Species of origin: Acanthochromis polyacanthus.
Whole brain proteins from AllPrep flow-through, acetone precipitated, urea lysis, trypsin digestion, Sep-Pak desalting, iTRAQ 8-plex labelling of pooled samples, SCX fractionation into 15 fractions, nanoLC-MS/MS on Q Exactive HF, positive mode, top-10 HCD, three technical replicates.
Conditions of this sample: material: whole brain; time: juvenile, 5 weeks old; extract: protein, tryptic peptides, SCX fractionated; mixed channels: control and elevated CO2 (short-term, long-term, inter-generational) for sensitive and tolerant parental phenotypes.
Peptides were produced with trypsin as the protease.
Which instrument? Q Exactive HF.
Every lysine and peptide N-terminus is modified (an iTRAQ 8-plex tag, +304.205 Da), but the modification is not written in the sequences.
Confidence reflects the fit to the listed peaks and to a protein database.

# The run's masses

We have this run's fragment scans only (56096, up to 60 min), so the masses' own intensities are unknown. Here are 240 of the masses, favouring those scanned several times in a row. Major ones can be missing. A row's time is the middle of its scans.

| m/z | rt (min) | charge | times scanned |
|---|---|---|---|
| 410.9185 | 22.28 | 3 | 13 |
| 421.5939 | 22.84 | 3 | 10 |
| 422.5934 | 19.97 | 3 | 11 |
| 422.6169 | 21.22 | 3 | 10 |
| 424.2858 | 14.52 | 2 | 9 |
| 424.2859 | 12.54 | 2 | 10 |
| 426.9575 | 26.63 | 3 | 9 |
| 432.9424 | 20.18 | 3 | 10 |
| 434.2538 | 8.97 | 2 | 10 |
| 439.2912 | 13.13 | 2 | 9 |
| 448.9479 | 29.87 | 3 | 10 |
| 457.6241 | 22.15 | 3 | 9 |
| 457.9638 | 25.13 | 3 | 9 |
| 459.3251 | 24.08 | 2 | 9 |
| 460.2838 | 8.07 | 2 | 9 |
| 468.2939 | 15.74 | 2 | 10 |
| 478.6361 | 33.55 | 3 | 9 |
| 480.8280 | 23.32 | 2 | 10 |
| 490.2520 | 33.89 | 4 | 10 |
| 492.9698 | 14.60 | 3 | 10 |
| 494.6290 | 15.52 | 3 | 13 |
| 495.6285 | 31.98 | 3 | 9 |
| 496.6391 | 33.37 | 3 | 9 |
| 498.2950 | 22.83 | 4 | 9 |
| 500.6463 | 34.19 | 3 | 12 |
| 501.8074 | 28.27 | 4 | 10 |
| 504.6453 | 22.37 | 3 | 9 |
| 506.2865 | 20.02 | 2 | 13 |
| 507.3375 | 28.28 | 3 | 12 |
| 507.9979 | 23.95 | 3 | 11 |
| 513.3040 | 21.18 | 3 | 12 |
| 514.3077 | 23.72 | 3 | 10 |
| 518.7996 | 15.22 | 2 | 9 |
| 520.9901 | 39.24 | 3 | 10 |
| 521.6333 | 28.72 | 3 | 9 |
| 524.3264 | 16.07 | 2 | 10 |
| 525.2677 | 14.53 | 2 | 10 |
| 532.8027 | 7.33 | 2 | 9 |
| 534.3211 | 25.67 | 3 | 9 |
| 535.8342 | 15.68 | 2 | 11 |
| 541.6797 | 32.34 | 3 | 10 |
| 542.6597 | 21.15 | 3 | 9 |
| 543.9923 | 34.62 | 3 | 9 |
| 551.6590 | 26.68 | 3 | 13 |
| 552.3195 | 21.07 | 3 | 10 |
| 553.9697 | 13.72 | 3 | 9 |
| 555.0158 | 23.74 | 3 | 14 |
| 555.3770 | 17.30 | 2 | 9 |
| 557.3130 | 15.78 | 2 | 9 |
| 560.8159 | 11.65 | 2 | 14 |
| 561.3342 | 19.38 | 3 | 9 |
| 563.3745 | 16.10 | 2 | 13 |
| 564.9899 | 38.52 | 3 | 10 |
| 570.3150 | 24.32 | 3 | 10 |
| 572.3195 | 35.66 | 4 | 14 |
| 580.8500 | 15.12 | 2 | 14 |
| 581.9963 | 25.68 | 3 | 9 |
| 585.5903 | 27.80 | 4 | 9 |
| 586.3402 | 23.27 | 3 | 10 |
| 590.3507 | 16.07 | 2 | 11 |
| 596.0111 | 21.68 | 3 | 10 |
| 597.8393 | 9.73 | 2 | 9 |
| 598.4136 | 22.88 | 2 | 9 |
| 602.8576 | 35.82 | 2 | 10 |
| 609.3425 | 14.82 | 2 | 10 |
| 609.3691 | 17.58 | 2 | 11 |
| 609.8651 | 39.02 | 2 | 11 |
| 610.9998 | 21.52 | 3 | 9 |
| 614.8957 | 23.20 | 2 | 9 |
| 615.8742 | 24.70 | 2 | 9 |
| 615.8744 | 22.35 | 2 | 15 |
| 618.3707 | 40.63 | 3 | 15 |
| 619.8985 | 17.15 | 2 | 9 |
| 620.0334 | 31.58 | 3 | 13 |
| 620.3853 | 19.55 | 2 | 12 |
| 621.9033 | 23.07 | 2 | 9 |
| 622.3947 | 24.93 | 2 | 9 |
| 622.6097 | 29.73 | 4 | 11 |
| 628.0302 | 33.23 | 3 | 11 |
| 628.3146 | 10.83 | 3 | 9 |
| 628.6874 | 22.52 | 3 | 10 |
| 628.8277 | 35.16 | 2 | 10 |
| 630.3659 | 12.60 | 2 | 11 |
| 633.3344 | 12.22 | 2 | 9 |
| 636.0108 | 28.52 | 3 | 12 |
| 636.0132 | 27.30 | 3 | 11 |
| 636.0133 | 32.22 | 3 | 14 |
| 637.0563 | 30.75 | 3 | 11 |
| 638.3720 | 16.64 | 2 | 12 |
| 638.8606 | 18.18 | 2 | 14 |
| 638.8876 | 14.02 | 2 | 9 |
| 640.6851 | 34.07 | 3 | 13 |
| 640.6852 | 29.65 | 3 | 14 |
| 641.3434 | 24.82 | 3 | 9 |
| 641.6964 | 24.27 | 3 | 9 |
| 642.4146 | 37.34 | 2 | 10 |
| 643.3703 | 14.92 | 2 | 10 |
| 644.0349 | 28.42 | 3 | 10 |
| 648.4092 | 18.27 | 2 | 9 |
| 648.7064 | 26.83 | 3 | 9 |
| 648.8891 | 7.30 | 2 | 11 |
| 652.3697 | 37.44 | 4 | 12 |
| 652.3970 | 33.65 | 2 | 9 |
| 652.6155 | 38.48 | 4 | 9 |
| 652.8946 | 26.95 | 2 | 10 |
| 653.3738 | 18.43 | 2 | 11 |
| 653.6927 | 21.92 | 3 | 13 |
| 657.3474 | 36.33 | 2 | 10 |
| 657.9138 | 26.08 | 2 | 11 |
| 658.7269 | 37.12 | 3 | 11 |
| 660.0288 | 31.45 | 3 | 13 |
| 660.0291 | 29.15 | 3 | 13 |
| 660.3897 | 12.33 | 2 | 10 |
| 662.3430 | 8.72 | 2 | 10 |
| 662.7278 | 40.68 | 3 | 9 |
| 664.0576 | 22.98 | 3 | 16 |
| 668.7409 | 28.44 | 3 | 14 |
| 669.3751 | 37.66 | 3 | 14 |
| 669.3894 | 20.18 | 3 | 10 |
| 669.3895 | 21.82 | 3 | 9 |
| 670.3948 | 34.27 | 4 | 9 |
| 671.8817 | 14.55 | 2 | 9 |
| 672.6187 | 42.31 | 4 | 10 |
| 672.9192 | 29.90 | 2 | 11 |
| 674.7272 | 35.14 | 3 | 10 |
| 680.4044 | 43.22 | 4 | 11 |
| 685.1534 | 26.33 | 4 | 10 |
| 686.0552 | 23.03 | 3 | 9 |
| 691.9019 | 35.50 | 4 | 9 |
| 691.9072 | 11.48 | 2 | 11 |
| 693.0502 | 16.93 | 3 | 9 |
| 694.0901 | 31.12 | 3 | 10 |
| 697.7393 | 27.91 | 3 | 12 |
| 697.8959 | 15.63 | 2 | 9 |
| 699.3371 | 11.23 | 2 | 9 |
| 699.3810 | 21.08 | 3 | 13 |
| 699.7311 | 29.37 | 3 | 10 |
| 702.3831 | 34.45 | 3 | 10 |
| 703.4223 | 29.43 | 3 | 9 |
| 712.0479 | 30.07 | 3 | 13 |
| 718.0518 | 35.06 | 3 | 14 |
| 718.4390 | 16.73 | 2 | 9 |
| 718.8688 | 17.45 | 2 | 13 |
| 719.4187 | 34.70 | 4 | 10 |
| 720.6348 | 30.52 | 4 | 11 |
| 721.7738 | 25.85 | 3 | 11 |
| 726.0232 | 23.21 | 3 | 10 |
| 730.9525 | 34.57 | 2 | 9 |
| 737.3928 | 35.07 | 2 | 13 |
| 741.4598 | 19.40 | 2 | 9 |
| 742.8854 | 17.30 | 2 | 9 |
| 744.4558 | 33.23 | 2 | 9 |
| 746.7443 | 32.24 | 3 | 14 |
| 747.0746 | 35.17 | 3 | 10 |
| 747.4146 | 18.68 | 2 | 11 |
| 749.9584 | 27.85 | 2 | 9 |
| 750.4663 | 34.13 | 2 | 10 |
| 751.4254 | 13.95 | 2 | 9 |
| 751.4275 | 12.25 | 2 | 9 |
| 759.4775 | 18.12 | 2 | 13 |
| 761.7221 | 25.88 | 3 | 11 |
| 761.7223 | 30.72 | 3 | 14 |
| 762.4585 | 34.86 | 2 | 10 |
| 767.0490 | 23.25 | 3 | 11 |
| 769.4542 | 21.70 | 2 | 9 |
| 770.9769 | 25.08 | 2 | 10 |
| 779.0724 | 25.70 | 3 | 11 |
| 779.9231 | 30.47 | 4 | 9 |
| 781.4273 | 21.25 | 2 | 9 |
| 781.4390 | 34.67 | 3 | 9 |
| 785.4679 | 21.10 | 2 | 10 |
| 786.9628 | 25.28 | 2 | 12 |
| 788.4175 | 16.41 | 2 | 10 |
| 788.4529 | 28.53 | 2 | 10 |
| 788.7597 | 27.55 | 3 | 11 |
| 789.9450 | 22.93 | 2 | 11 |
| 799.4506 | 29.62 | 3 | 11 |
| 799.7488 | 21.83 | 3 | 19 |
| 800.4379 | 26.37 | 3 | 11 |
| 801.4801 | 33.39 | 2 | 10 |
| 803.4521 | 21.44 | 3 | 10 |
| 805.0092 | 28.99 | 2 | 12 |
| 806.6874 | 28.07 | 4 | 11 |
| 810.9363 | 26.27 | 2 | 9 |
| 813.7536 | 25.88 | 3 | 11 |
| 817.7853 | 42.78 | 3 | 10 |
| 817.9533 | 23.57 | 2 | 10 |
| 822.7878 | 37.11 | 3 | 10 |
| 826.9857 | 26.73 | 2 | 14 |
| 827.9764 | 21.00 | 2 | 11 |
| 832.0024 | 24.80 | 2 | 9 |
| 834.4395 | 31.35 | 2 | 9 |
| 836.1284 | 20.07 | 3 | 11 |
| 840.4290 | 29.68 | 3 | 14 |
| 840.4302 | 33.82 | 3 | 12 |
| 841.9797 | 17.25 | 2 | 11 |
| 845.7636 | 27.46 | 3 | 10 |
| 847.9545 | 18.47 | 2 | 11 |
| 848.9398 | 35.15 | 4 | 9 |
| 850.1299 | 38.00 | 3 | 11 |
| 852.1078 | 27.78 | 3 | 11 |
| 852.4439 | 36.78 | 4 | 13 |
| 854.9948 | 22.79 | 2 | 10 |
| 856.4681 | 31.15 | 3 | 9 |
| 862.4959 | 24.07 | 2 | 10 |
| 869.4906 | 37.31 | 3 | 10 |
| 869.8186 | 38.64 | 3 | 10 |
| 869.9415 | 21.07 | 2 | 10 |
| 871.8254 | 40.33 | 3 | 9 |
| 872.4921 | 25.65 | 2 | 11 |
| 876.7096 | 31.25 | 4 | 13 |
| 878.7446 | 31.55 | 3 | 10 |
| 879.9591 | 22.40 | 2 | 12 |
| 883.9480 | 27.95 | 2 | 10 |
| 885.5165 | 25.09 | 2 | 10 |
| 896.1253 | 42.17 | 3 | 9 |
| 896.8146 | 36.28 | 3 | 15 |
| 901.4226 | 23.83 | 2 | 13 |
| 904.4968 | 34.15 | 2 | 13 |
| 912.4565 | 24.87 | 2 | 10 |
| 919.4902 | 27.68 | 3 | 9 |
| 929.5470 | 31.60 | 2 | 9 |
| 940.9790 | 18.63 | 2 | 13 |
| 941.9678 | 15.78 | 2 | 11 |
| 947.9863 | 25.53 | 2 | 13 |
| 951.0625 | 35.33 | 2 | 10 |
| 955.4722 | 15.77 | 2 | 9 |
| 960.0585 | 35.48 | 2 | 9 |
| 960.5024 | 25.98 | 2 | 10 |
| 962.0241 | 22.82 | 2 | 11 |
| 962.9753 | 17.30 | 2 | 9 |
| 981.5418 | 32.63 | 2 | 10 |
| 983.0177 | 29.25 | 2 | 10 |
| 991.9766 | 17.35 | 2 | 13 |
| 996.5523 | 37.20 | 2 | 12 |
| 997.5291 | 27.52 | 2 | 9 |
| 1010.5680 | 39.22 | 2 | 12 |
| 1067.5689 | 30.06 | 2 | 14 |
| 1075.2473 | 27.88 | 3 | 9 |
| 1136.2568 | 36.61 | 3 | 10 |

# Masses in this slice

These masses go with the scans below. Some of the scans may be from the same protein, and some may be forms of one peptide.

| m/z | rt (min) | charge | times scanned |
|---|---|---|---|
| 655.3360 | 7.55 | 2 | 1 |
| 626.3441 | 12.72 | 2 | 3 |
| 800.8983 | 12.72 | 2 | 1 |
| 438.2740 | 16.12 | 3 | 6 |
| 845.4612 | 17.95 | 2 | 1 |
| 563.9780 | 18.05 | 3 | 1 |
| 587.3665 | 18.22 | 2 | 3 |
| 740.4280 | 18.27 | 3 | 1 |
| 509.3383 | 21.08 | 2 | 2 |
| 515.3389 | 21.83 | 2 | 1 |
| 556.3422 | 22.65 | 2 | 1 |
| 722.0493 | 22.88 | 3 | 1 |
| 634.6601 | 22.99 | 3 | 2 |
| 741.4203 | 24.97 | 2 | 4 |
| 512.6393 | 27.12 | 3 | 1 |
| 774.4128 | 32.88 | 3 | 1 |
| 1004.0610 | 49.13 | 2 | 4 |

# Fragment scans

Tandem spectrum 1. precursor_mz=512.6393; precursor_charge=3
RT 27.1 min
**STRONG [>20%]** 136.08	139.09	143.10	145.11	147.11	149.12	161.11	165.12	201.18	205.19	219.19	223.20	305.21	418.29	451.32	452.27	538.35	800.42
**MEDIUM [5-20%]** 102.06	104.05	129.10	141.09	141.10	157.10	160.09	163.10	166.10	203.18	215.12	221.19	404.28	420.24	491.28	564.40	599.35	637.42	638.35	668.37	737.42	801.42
Possible identities:
#1 FFSNVVSK | 0.99
Source protein: Bifunctional purine biosynthesis protein ATIC (A0A3Q1HLX2)
Peaks accounted for: [(305.21, "tag ion"), (451.32, "y1+"), (538.35, "y2+"), (599.35, "b2+"), (637.42, "y3+"), (668.37, "b3-H2O+"), (800.42, "b4+")]

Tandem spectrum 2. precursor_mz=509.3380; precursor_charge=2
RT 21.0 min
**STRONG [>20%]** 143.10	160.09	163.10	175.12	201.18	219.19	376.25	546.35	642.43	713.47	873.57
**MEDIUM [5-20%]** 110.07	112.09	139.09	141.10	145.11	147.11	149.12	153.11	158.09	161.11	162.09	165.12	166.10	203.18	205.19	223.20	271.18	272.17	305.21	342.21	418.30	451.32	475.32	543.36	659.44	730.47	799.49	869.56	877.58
Possible identities:
#1 AVAIALR | 0.95
Source protein: ARVCF delta catenin family member b (A0A3Q1F8L2)
Peaks accounted for: [(112.09, "immonium R-NH3"), (158.09, "y1-NH3+"), (175.12, "y1+"), (271.18, "y2-NH3+"), (305.21, "tag ion"), (342.21, "y3-NH3+"), (376.25, "b1+"), (475.32, "b2+"), (543.36, "y5+"), (546.35, "b3+"), (642.43, "y6+"), (659.44, "b4+"), (730.47, "b5+")]

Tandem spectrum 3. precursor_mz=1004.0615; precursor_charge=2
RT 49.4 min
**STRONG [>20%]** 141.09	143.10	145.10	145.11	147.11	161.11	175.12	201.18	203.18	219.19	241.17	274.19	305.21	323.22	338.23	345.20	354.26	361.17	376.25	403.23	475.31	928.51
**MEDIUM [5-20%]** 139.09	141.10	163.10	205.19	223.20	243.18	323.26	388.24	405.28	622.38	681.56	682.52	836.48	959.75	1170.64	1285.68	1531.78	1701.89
Possible identities: unidentified

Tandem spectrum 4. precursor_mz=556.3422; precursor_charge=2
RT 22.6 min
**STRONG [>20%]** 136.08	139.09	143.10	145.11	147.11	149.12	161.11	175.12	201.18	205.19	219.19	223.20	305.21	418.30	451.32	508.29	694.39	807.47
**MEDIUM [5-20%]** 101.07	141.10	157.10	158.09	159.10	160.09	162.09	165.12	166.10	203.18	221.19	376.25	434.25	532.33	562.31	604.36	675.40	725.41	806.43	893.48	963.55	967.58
Possible identities:
#1 LGYSLVR | 0.60
#2 LYGSLVR | 0.30
More than one peptide fits the precursor and some of the fragments.
Source protein: Bifunctional purine biosynthesis protein ATIC (A0A3Q1HLX2), if the peptide is right
Peaks accounted for (top candidate): [(136.08, "immonium Y"), (158.09, "y1-NH3+"), (175.12, "y1+"), (418.30, "b1+"), (694.39, "y6+"), (725.41, "b4+")]

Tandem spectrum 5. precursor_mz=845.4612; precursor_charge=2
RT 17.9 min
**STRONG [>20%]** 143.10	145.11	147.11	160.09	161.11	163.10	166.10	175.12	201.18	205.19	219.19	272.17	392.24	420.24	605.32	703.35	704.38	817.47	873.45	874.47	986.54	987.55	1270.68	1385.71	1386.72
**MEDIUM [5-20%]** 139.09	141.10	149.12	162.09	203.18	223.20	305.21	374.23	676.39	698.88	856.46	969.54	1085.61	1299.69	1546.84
Possible identities:
#1 DGQVIGIGAGQQSR | 0.90
Source protein: Bifunctional purine biosynthesis protein ATIC (A0A3Q1HLX2)
Peaks accounted for: [(175.12, "y1+"), (305.21, "tag ion"), (392.24, "a1+"), (420.24, "b1+"), (605.32, "b3+"), (676.39, "a4+"), (703.35, "y7+"), (704.38, "b4+"), (817.47, "b5+"), (873.45, "y9+"), (986.54, "y10+"), (1085.61, "y11+"), (1270.68, "y13+")]

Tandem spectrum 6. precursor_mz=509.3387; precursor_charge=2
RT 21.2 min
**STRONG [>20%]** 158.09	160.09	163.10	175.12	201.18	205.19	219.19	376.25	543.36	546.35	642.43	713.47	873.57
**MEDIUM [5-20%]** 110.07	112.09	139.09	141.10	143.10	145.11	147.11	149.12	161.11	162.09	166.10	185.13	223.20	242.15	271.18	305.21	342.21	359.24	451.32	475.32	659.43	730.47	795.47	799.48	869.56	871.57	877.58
Same precursor as scan 2 and at about the same time. The peaks in common include that scan's b1+, b2+, b3+, b4+, b5+, y1+, y5+ and y6+.
Possible identities:
#1 AVAIALR | 0.95
Source protein: ARVCF delta catenin family member b (A0A3Q1F8L2)
Peaks accounted for: [(112.09, "immonium R-NH3"), (158.09, "y1-NH3+"), (175.12, "y1+"), (271.18, "y2-NH3+"), (305.21, "tag ion"), (342.21, "y3-NH3+"), (359.24, "y3+"), (376.25, "b1+"), (475.32, "b2+"), (543.36, "y5+"), (546.35, "b3+"), (642.43, "y6+"), (659.43, "b4+"), (730.47, "b5+")]

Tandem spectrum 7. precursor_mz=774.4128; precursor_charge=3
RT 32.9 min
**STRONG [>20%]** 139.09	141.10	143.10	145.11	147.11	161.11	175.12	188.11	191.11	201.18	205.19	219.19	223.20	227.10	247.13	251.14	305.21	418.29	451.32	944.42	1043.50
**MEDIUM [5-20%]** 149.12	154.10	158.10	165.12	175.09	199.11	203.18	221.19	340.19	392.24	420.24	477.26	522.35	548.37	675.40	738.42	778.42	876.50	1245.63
Possible identities:
#1 SMYEEVPELLSGTEK as its M+1 isotope | 0.70
#2 SPVSSQRNGSEARSGSLAAR | 0.10
#3 other | 0.20
More than one peptide fits the precursor and some of the fragments.
Source protein: Bifunctional purine biosynthesis protein ATIC (A0A3Q1HLX2), if the peptide is right
Peaks accounted for (top candidate): [(305.21, "tag ion"), (392.24, "b1+"), (451.32, "y1+"), (738.42, "y4+"), (944.42, "b5+"), (1043.50, "b6+")]

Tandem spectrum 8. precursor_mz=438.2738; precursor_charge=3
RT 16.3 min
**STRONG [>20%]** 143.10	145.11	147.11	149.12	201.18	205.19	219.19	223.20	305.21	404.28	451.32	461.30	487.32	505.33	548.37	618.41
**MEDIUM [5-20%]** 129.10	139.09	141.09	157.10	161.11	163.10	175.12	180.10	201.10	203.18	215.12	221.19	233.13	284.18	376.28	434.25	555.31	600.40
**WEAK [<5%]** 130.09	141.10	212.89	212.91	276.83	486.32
Possible identities: unidentified

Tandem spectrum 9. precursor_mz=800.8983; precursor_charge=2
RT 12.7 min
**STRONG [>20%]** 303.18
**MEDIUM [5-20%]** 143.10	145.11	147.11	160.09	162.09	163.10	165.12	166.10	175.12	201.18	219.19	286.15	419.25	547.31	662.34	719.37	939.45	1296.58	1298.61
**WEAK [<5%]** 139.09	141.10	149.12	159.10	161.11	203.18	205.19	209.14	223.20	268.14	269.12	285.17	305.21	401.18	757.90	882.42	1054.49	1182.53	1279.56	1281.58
Possible identities:
#1 NQDGYSTIDQR | 0.99
Source protein: ARVCF delta catenin family member b (A0A3Q1F8L2)
Peaks accounted for: [(175.12, "y1+"), (285.17, "y2-H2O+"), (286.15, "y2-NH3+"), (303.18, "y2+"), (305.21, "tag ion"), (401.18, "y3-NH3+"), (419.25, "b1+"), (547.31, "b2+"), (662.34, "b3+"), (719.37, "b4+"), (882.42, "b5+"), (939.45, "y8+"), (1054.49, "y9+"), (1182.53, "y10+"), (1281.58, "b9-NH3+"), (1298.61, "b9+")]

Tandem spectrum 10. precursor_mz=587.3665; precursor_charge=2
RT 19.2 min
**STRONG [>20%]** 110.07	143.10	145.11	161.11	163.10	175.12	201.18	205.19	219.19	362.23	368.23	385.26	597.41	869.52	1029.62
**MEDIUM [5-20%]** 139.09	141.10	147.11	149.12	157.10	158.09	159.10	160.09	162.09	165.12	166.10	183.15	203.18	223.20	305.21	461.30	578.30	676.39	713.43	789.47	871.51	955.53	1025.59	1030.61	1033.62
Possible identities:
#1 GVSQLPLR | 0.99
Source protein: Bifunctional purine biosynthesis protein ATIC (A0A3Q1HLX2)
Peaks accounted for: [(158.09, "y1-NH3+"), (175.12, "y1+"), (362.23, "b1+"), (368.23, "y3-NH3+"), (385.26, "y3+"), (461.30, "b2+"), (676.39, "b4+"), (713.43, "y6+"), (789.47, "b5+"), (869.52, "b6-NH3+")]

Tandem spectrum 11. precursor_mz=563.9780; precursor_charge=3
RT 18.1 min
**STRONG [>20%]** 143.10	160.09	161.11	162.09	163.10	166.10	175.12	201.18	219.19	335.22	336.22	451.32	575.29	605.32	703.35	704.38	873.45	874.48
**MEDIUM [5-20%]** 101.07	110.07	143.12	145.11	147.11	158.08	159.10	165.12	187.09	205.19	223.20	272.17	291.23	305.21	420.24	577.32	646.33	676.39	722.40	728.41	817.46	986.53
Same neutral mass as scan 5, in a different charge state and at about the same time. Recurring here: that scan's b1+, b3+, b4+, b5+, y1+, y7+, y9+ and y10+.
Possible identities:
#1 DGQVIGIGAGQQSR | 0.99
Source protein: Bifunctional purine biosynthesis protein ATIC (A0A3Q1HLX2)
Peaks accounted for: [(101.07, "immonium Q"), (175.12, "y1+"), (305.21, "tag ion"), (420.24, "b1+"), (575.29, "y5+"), (577.32, "a3+"), (605.32, "b3+"), (646.33, "y6+"), (676.39, "a4+"), (703.35, "y7+"), (704.38, "b4+"), (817.46, "b5+"), (873.45, "y9+"), (874.48, "b6+"), (986.53, "y10+")]

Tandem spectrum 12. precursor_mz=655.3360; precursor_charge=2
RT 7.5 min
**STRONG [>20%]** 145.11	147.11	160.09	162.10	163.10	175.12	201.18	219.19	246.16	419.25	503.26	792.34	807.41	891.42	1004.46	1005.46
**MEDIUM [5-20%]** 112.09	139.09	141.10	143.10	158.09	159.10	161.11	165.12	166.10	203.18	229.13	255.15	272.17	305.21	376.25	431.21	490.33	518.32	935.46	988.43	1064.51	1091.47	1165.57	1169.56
Possible identities:
#1 NVSSDGAEAR | 0.99
Source protein: ARVCF delta catenin family member b (A0A3Q1F8L2)
Peaks accounted for: [(112.09, "immonium R-NH3"), (158.09, "y1-NH3+"), (175.12, "y1+"), (229.13, "y2-NH3+"), (246.16, "y2+"), (305.21, "tag ion"), (419.25, "b1+"), (490.33, "a2+"), (503.26, "y5+"), (518.32, "b2+"), (792.34, "y8+"), (807.41, "b5+"), (891.42, "y9+"), (935.46, "b7+"), (1064.51, "b8+")]

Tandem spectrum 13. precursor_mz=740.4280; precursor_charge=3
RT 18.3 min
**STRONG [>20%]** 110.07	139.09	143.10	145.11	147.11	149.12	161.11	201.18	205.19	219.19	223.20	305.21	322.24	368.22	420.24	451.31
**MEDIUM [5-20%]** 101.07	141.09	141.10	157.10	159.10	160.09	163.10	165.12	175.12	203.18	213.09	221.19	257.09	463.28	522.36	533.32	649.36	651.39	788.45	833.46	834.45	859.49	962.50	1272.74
Possible identities:
#1 DLVSNLPSGQQRPAK as its M+1 isotope | 0.65
#2 DLVSN(+0.98)LPSGQQRPAK | 0.10
#3 other | 0.25
A deamidated peptide is hard to tell from a heavier isotope of the unmodified one.
Source protein: ARVCF delta catenin family member b (A0A3Q1F8L2), if the peptide is right
Peaks accounted for (top candidate): [(101.07, "immonium Q"), (305.21, "tag ion"), (420.24, "b1+"), (451.31, "y1+"), (522.36, "y2+"), (533.32, "b2+"), (833.46, "b5+"), (1272.74, "y9+")]

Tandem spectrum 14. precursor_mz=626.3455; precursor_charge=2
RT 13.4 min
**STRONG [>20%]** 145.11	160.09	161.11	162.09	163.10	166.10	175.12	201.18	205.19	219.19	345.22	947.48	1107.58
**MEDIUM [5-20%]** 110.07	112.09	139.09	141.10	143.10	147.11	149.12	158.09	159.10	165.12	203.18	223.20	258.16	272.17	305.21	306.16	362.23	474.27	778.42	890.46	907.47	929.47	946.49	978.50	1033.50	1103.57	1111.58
Possible identities:
#1 GSLSEEAVR | 0.99
Source protein: Bifunctional purine biosynthesis protein ATIC (A0A3Q1HLX2)
Peaks accounted for: [(112.09, "immonium R-NH3"), (158.09, "y1-NH3+"), (175.12, "y1+"), (345.22, "y3+"), (362.23, "b1+"), (474.27, "y4+"), (778.42, "b5+"), (890.46, "y8+"), (907.47, "b6+"), (978.50, "b7+")]

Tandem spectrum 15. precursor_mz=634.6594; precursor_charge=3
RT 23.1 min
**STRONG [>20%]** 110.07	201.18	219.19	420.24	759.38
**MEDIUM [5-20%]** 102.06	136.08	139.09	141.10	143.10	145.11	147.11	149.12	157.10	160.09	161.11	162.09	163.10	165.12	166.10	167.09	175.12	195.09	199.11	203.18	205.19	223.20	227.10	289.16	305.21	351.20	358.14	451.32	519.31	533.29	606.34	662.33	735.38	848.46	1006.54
Possible identities:
#1 DVSELTGHPEMLGGR | 0.99
Source protein: Bifunctional purine biosynthesis protein ATIC (A0A3Q1HLX2)
Peaks accounted for: [(102.06, "immonium E"), (110.07, "immonium H"), (167.09, "int GH-CO"), (175.12, "y1+"), (195.09, "int GH"), (199.11, "int PE-CO"), (227.10, "int PE"), (289.16, "y3+"), (305.21, "tag ion"), (358.14, "int PEM"), (420.24, "b1+"), (519.31, "b2+"), (533.29, "y5+"), (606.34, "b3+"), (662.33, "y6+"), (735.38, "b4+"), (759.38, "y7+"), (848.46, "b5+"), (1006.54, "b7+")]

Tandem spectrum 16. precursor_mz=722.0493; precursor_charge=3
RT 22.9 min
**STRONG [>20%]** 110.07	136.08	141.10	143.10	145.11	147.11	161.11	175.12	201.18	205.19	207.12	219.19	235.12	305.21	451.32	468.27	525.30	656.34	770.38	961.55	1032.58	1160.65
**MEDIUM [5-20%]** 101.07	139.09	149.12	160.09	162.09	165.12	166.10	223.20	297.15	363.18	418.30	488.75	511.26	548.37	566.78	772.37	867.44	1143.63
Possible identities:
#1 YGMNPHQAPAQLYTLR | 0.99
Source protein: Bifunctional purine biosynthesis protein ATIC (A0A3Q1HLX2)
Peaks accounted for: [(101.07, "immonium Q"), (110.07, "immonium H"), (136.08, "immonium Y"), (175.12, "y1+"), (207.12, "int PH-CO"), (235.12, "int PH"), (297.15, "int QAP"), (305.21, "tag ion"), (363.18, "int PHQ"), (468.27, "b1+"), (525.30, "b2+"), (566.78, "b7++"), (656.34, "b3+"), (770.38, "b4+"), (867.44, "b5+"), (961.55, "y8+"), (1032.58, "y9+"), (1160.65, "y10+")]

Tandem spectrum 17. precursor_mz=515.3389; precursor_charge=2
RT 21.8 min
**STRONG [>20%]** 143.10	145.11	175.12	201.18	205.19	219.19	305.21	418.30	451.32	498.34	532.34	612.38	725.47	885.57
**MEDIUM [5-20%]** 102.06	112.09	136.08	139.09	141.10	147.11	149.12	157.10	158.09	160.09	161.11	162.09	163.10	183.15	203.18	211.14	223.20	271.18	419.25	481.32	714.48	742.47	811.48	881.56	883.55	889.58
Possible identities:
#1 GVPALLR | 0.30
#2 GVAPILR | 0.05
#3 other | 0.65
Source protein: a variant or close relative of ARVCF delta catenin family member b (A0A3Q1F8L2), if the peptide is right
Peaks accounted for (top candidate): [(112.09, "immonium R-NH3"), (158.09, "y1-NH3+"), (175.12, "y1+"), (271.18, "y2-NH3+"), (305.21, "tag ion"), (742.47, "b5+")]

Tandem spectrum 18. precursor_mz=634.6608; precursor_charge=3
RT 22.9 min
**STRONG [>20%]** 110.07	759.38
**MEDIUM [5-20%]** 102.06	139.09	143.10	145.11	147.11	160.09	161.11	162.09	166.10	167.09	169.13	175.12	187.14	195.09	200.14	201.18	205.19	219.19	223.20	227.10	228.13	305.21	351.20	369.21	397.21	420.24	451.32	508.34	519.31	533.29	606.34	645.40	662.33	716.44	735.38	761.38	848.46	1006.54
The same precursor as scan 15 and at about the same time. The peaks in common include that scan's b3+, b4+, b5+, b7+, y1+, y5+, y6+ and y7+.
Possible identities:
#1 DVSELTGHPEMLGGR | 0.99
Source protein: Bifunctional purine biosynthesis protein ATIC (A0A3Q1HLX2)
Peaks accounted for: [(102.06, "immonium E"), (110.07, "immonium H"), (167.09, "int GH-CO"), (175.12, "y1+"), (195.09, "int GH"), (227.10, "int PE"), (228.13, "int LGG"), (305.21, "tag ion"), (420.24, "b1+"), (519.31, "b2+"), (533.29, "y5+"), (606.34, "b3+"), (662.33, "y6+"), (735.38, "b4+"), (759.38, "y7+"), (848.46, "b5+"), (1006.54, "b7+")]

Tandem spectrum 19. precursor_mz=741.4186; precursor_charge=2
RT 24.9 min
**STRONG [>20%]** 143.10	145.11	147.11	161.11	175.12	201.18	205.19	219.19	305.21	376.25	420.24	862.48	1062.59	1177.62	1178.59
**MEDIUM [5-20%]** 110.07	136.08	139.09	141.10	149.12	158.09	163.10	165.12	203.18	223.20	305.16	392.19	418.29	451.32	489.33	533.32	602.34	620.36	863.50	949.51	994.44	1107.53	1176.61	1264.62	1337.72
Possible identities:
#1 DLSPLATAYAR | 0.90
Source protein: Bifunctional purine biosynthesis protein ATIC (A0A3Q1HLX2)
Peaks accounted for: [(136.08, "immonium Y"), (158.09, "y1-NH3+"), (175.12, "y1+"), (305.21, "tag ion"), (392.19, "y3-NH3+"), (420.24, "b1+"), (533.32, "b2+"), (602.34, "b3-H2O+"), (620.36, "b3+"), (862.48, "y8+"), (949.51, "y9+"), (1062.59, "y10+")]

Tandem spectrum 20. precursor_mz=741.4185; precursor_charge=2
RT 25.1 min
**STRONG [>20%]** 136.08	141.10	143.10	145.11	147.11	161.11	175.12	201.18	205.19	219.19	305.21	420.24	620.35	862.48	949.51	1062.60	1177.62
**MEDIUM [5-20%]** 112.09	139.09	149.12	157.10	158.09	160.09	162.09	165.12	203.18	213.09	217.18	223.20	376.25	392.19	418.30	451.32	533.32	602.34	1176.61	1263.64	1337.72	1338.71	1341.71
Same precursor as scan 19 and at about the same time. The peaks in common include that scan's b1+, b2+, b3+, y1+, y8+, y9+ and y10+.
Possible identities:
#1 DLSPLATAYAR | 0.90
Source protein: Bifunctional purine biosynthesis protein ATIC (A0A3Q1HLX2)
Peaks accounted for: [(112.09, "immonium R-NH3"), (136.08, "immonium Y"), (158.09, "y1-NH3+"), (175.12, "y1+"), (392.19, "y3-NH3+"), (420.24, "b1+"), (533.32, "b2+"), (602.34, "b3-H2O+"), (620.35, "b3+"), (862.48, "y8+"), (949.51, "y9+"), (1062.60, "y10+")]

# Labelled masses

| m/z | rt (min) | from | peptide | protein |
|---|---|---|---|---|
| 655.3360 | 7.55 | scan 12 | NVSSDGAEAR | ARVCF delta catenin family member b (A0A3Q1F8L2) |
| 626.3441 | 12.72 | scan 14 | GSLSEEAVR | Bifunctional purine biosynthesis protein ATIC (A0A3Q1HLX2) |
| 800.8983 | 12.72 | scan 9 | NQDGYSTIDQR | ARVCF delta catenin family member b (A0A3Q1F8L2) |
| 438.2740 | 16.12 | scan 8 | unknown | - |
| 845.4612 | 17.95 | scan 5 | DGQVIGIGAGQQSR | Bifunctional purine biosynthesis protein ATIC (A0A3Q1HLX2) |
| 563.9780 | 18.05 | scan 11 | DGQVIGIGAGQQSR | Bifunctional purine biosynthesis protein ATIC (A0A3Q1HLX2) |
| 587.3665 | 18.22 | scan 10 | GVSQLPLR | Bifunctional purine biosynthesis protein ATIC (A0A3Q1HLX2) |
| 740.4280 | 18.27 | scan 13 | DLVSNLPSGQQRPAK as its M+1 isotope (uncertain) | ARVCF delta catenin family member b (A0A3Q1F8L2), if the peptide is right |
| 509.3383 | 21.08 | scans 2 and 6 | AVAIALR | ARVCF delta catenin family member b (A0A3Q1F8L2) |
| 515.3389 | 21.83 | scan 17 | GVPALLR (only a guess) | a variant or close relative of ARVCF delta catenin family member b (A0A3Q1F8L2), if the peptide is right |
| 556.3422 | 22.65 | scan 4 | LGYSLVR (uncertain) | Bifunctional purine biosynthesis protein ATIC (A0A3Q1HLX2), if the peptide is right |
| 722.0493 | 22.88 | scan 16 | YGMNPHQAPAQLYTLR | Bifunctional purine biosynthesis protein ATIC (A0A3Q1HLX2) |
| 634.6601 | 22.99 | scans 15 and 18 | DVSELTGHPEMLGGR | Bifunctional purine biosynthesis protein ATIC (A0A3Q1HLX2) |
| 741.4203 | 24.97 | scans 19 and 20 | DLSPLATAYAR | Bifunctional purine biosynthesis protein ATIC (A0A3Q1HLX2) |
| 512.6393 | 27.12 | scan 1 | FFSNVVSK | Bifunctional purine biosynthesis protein ATIC (A0A3Q1HLX2) |
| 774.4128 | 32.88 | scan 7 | SMYEEVPELLSGTEK as its M+1 isotope (uncertain) | Bifunctional purine biosynthesis protein ATIC (A0A3Q1HLX2), if the peptide is right |
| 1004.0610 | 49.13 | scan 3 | unknown | - |

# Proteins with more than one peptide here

- Scans 1, 5, 10, 11, 14, 15, 16, 18, 19 and 20: 7 peptides of Bifunctional purine biosynthesis protein ATIC (A0A3Q1HLX2). These scans cover residues 50-64, 200-223, 295-305, 399-415 and 437-450 of its 591 residues. Scans 4 and 7 may belong here too.
- Scans 2, 6, 9 and 12: 3 peptides of ARVCF delta catenin family member b (A0A3Q1F8L2). These scans cover residues 569-578, 769-775 and 917-927 of its 982 residues. Scans 13 and 17 may belong here too.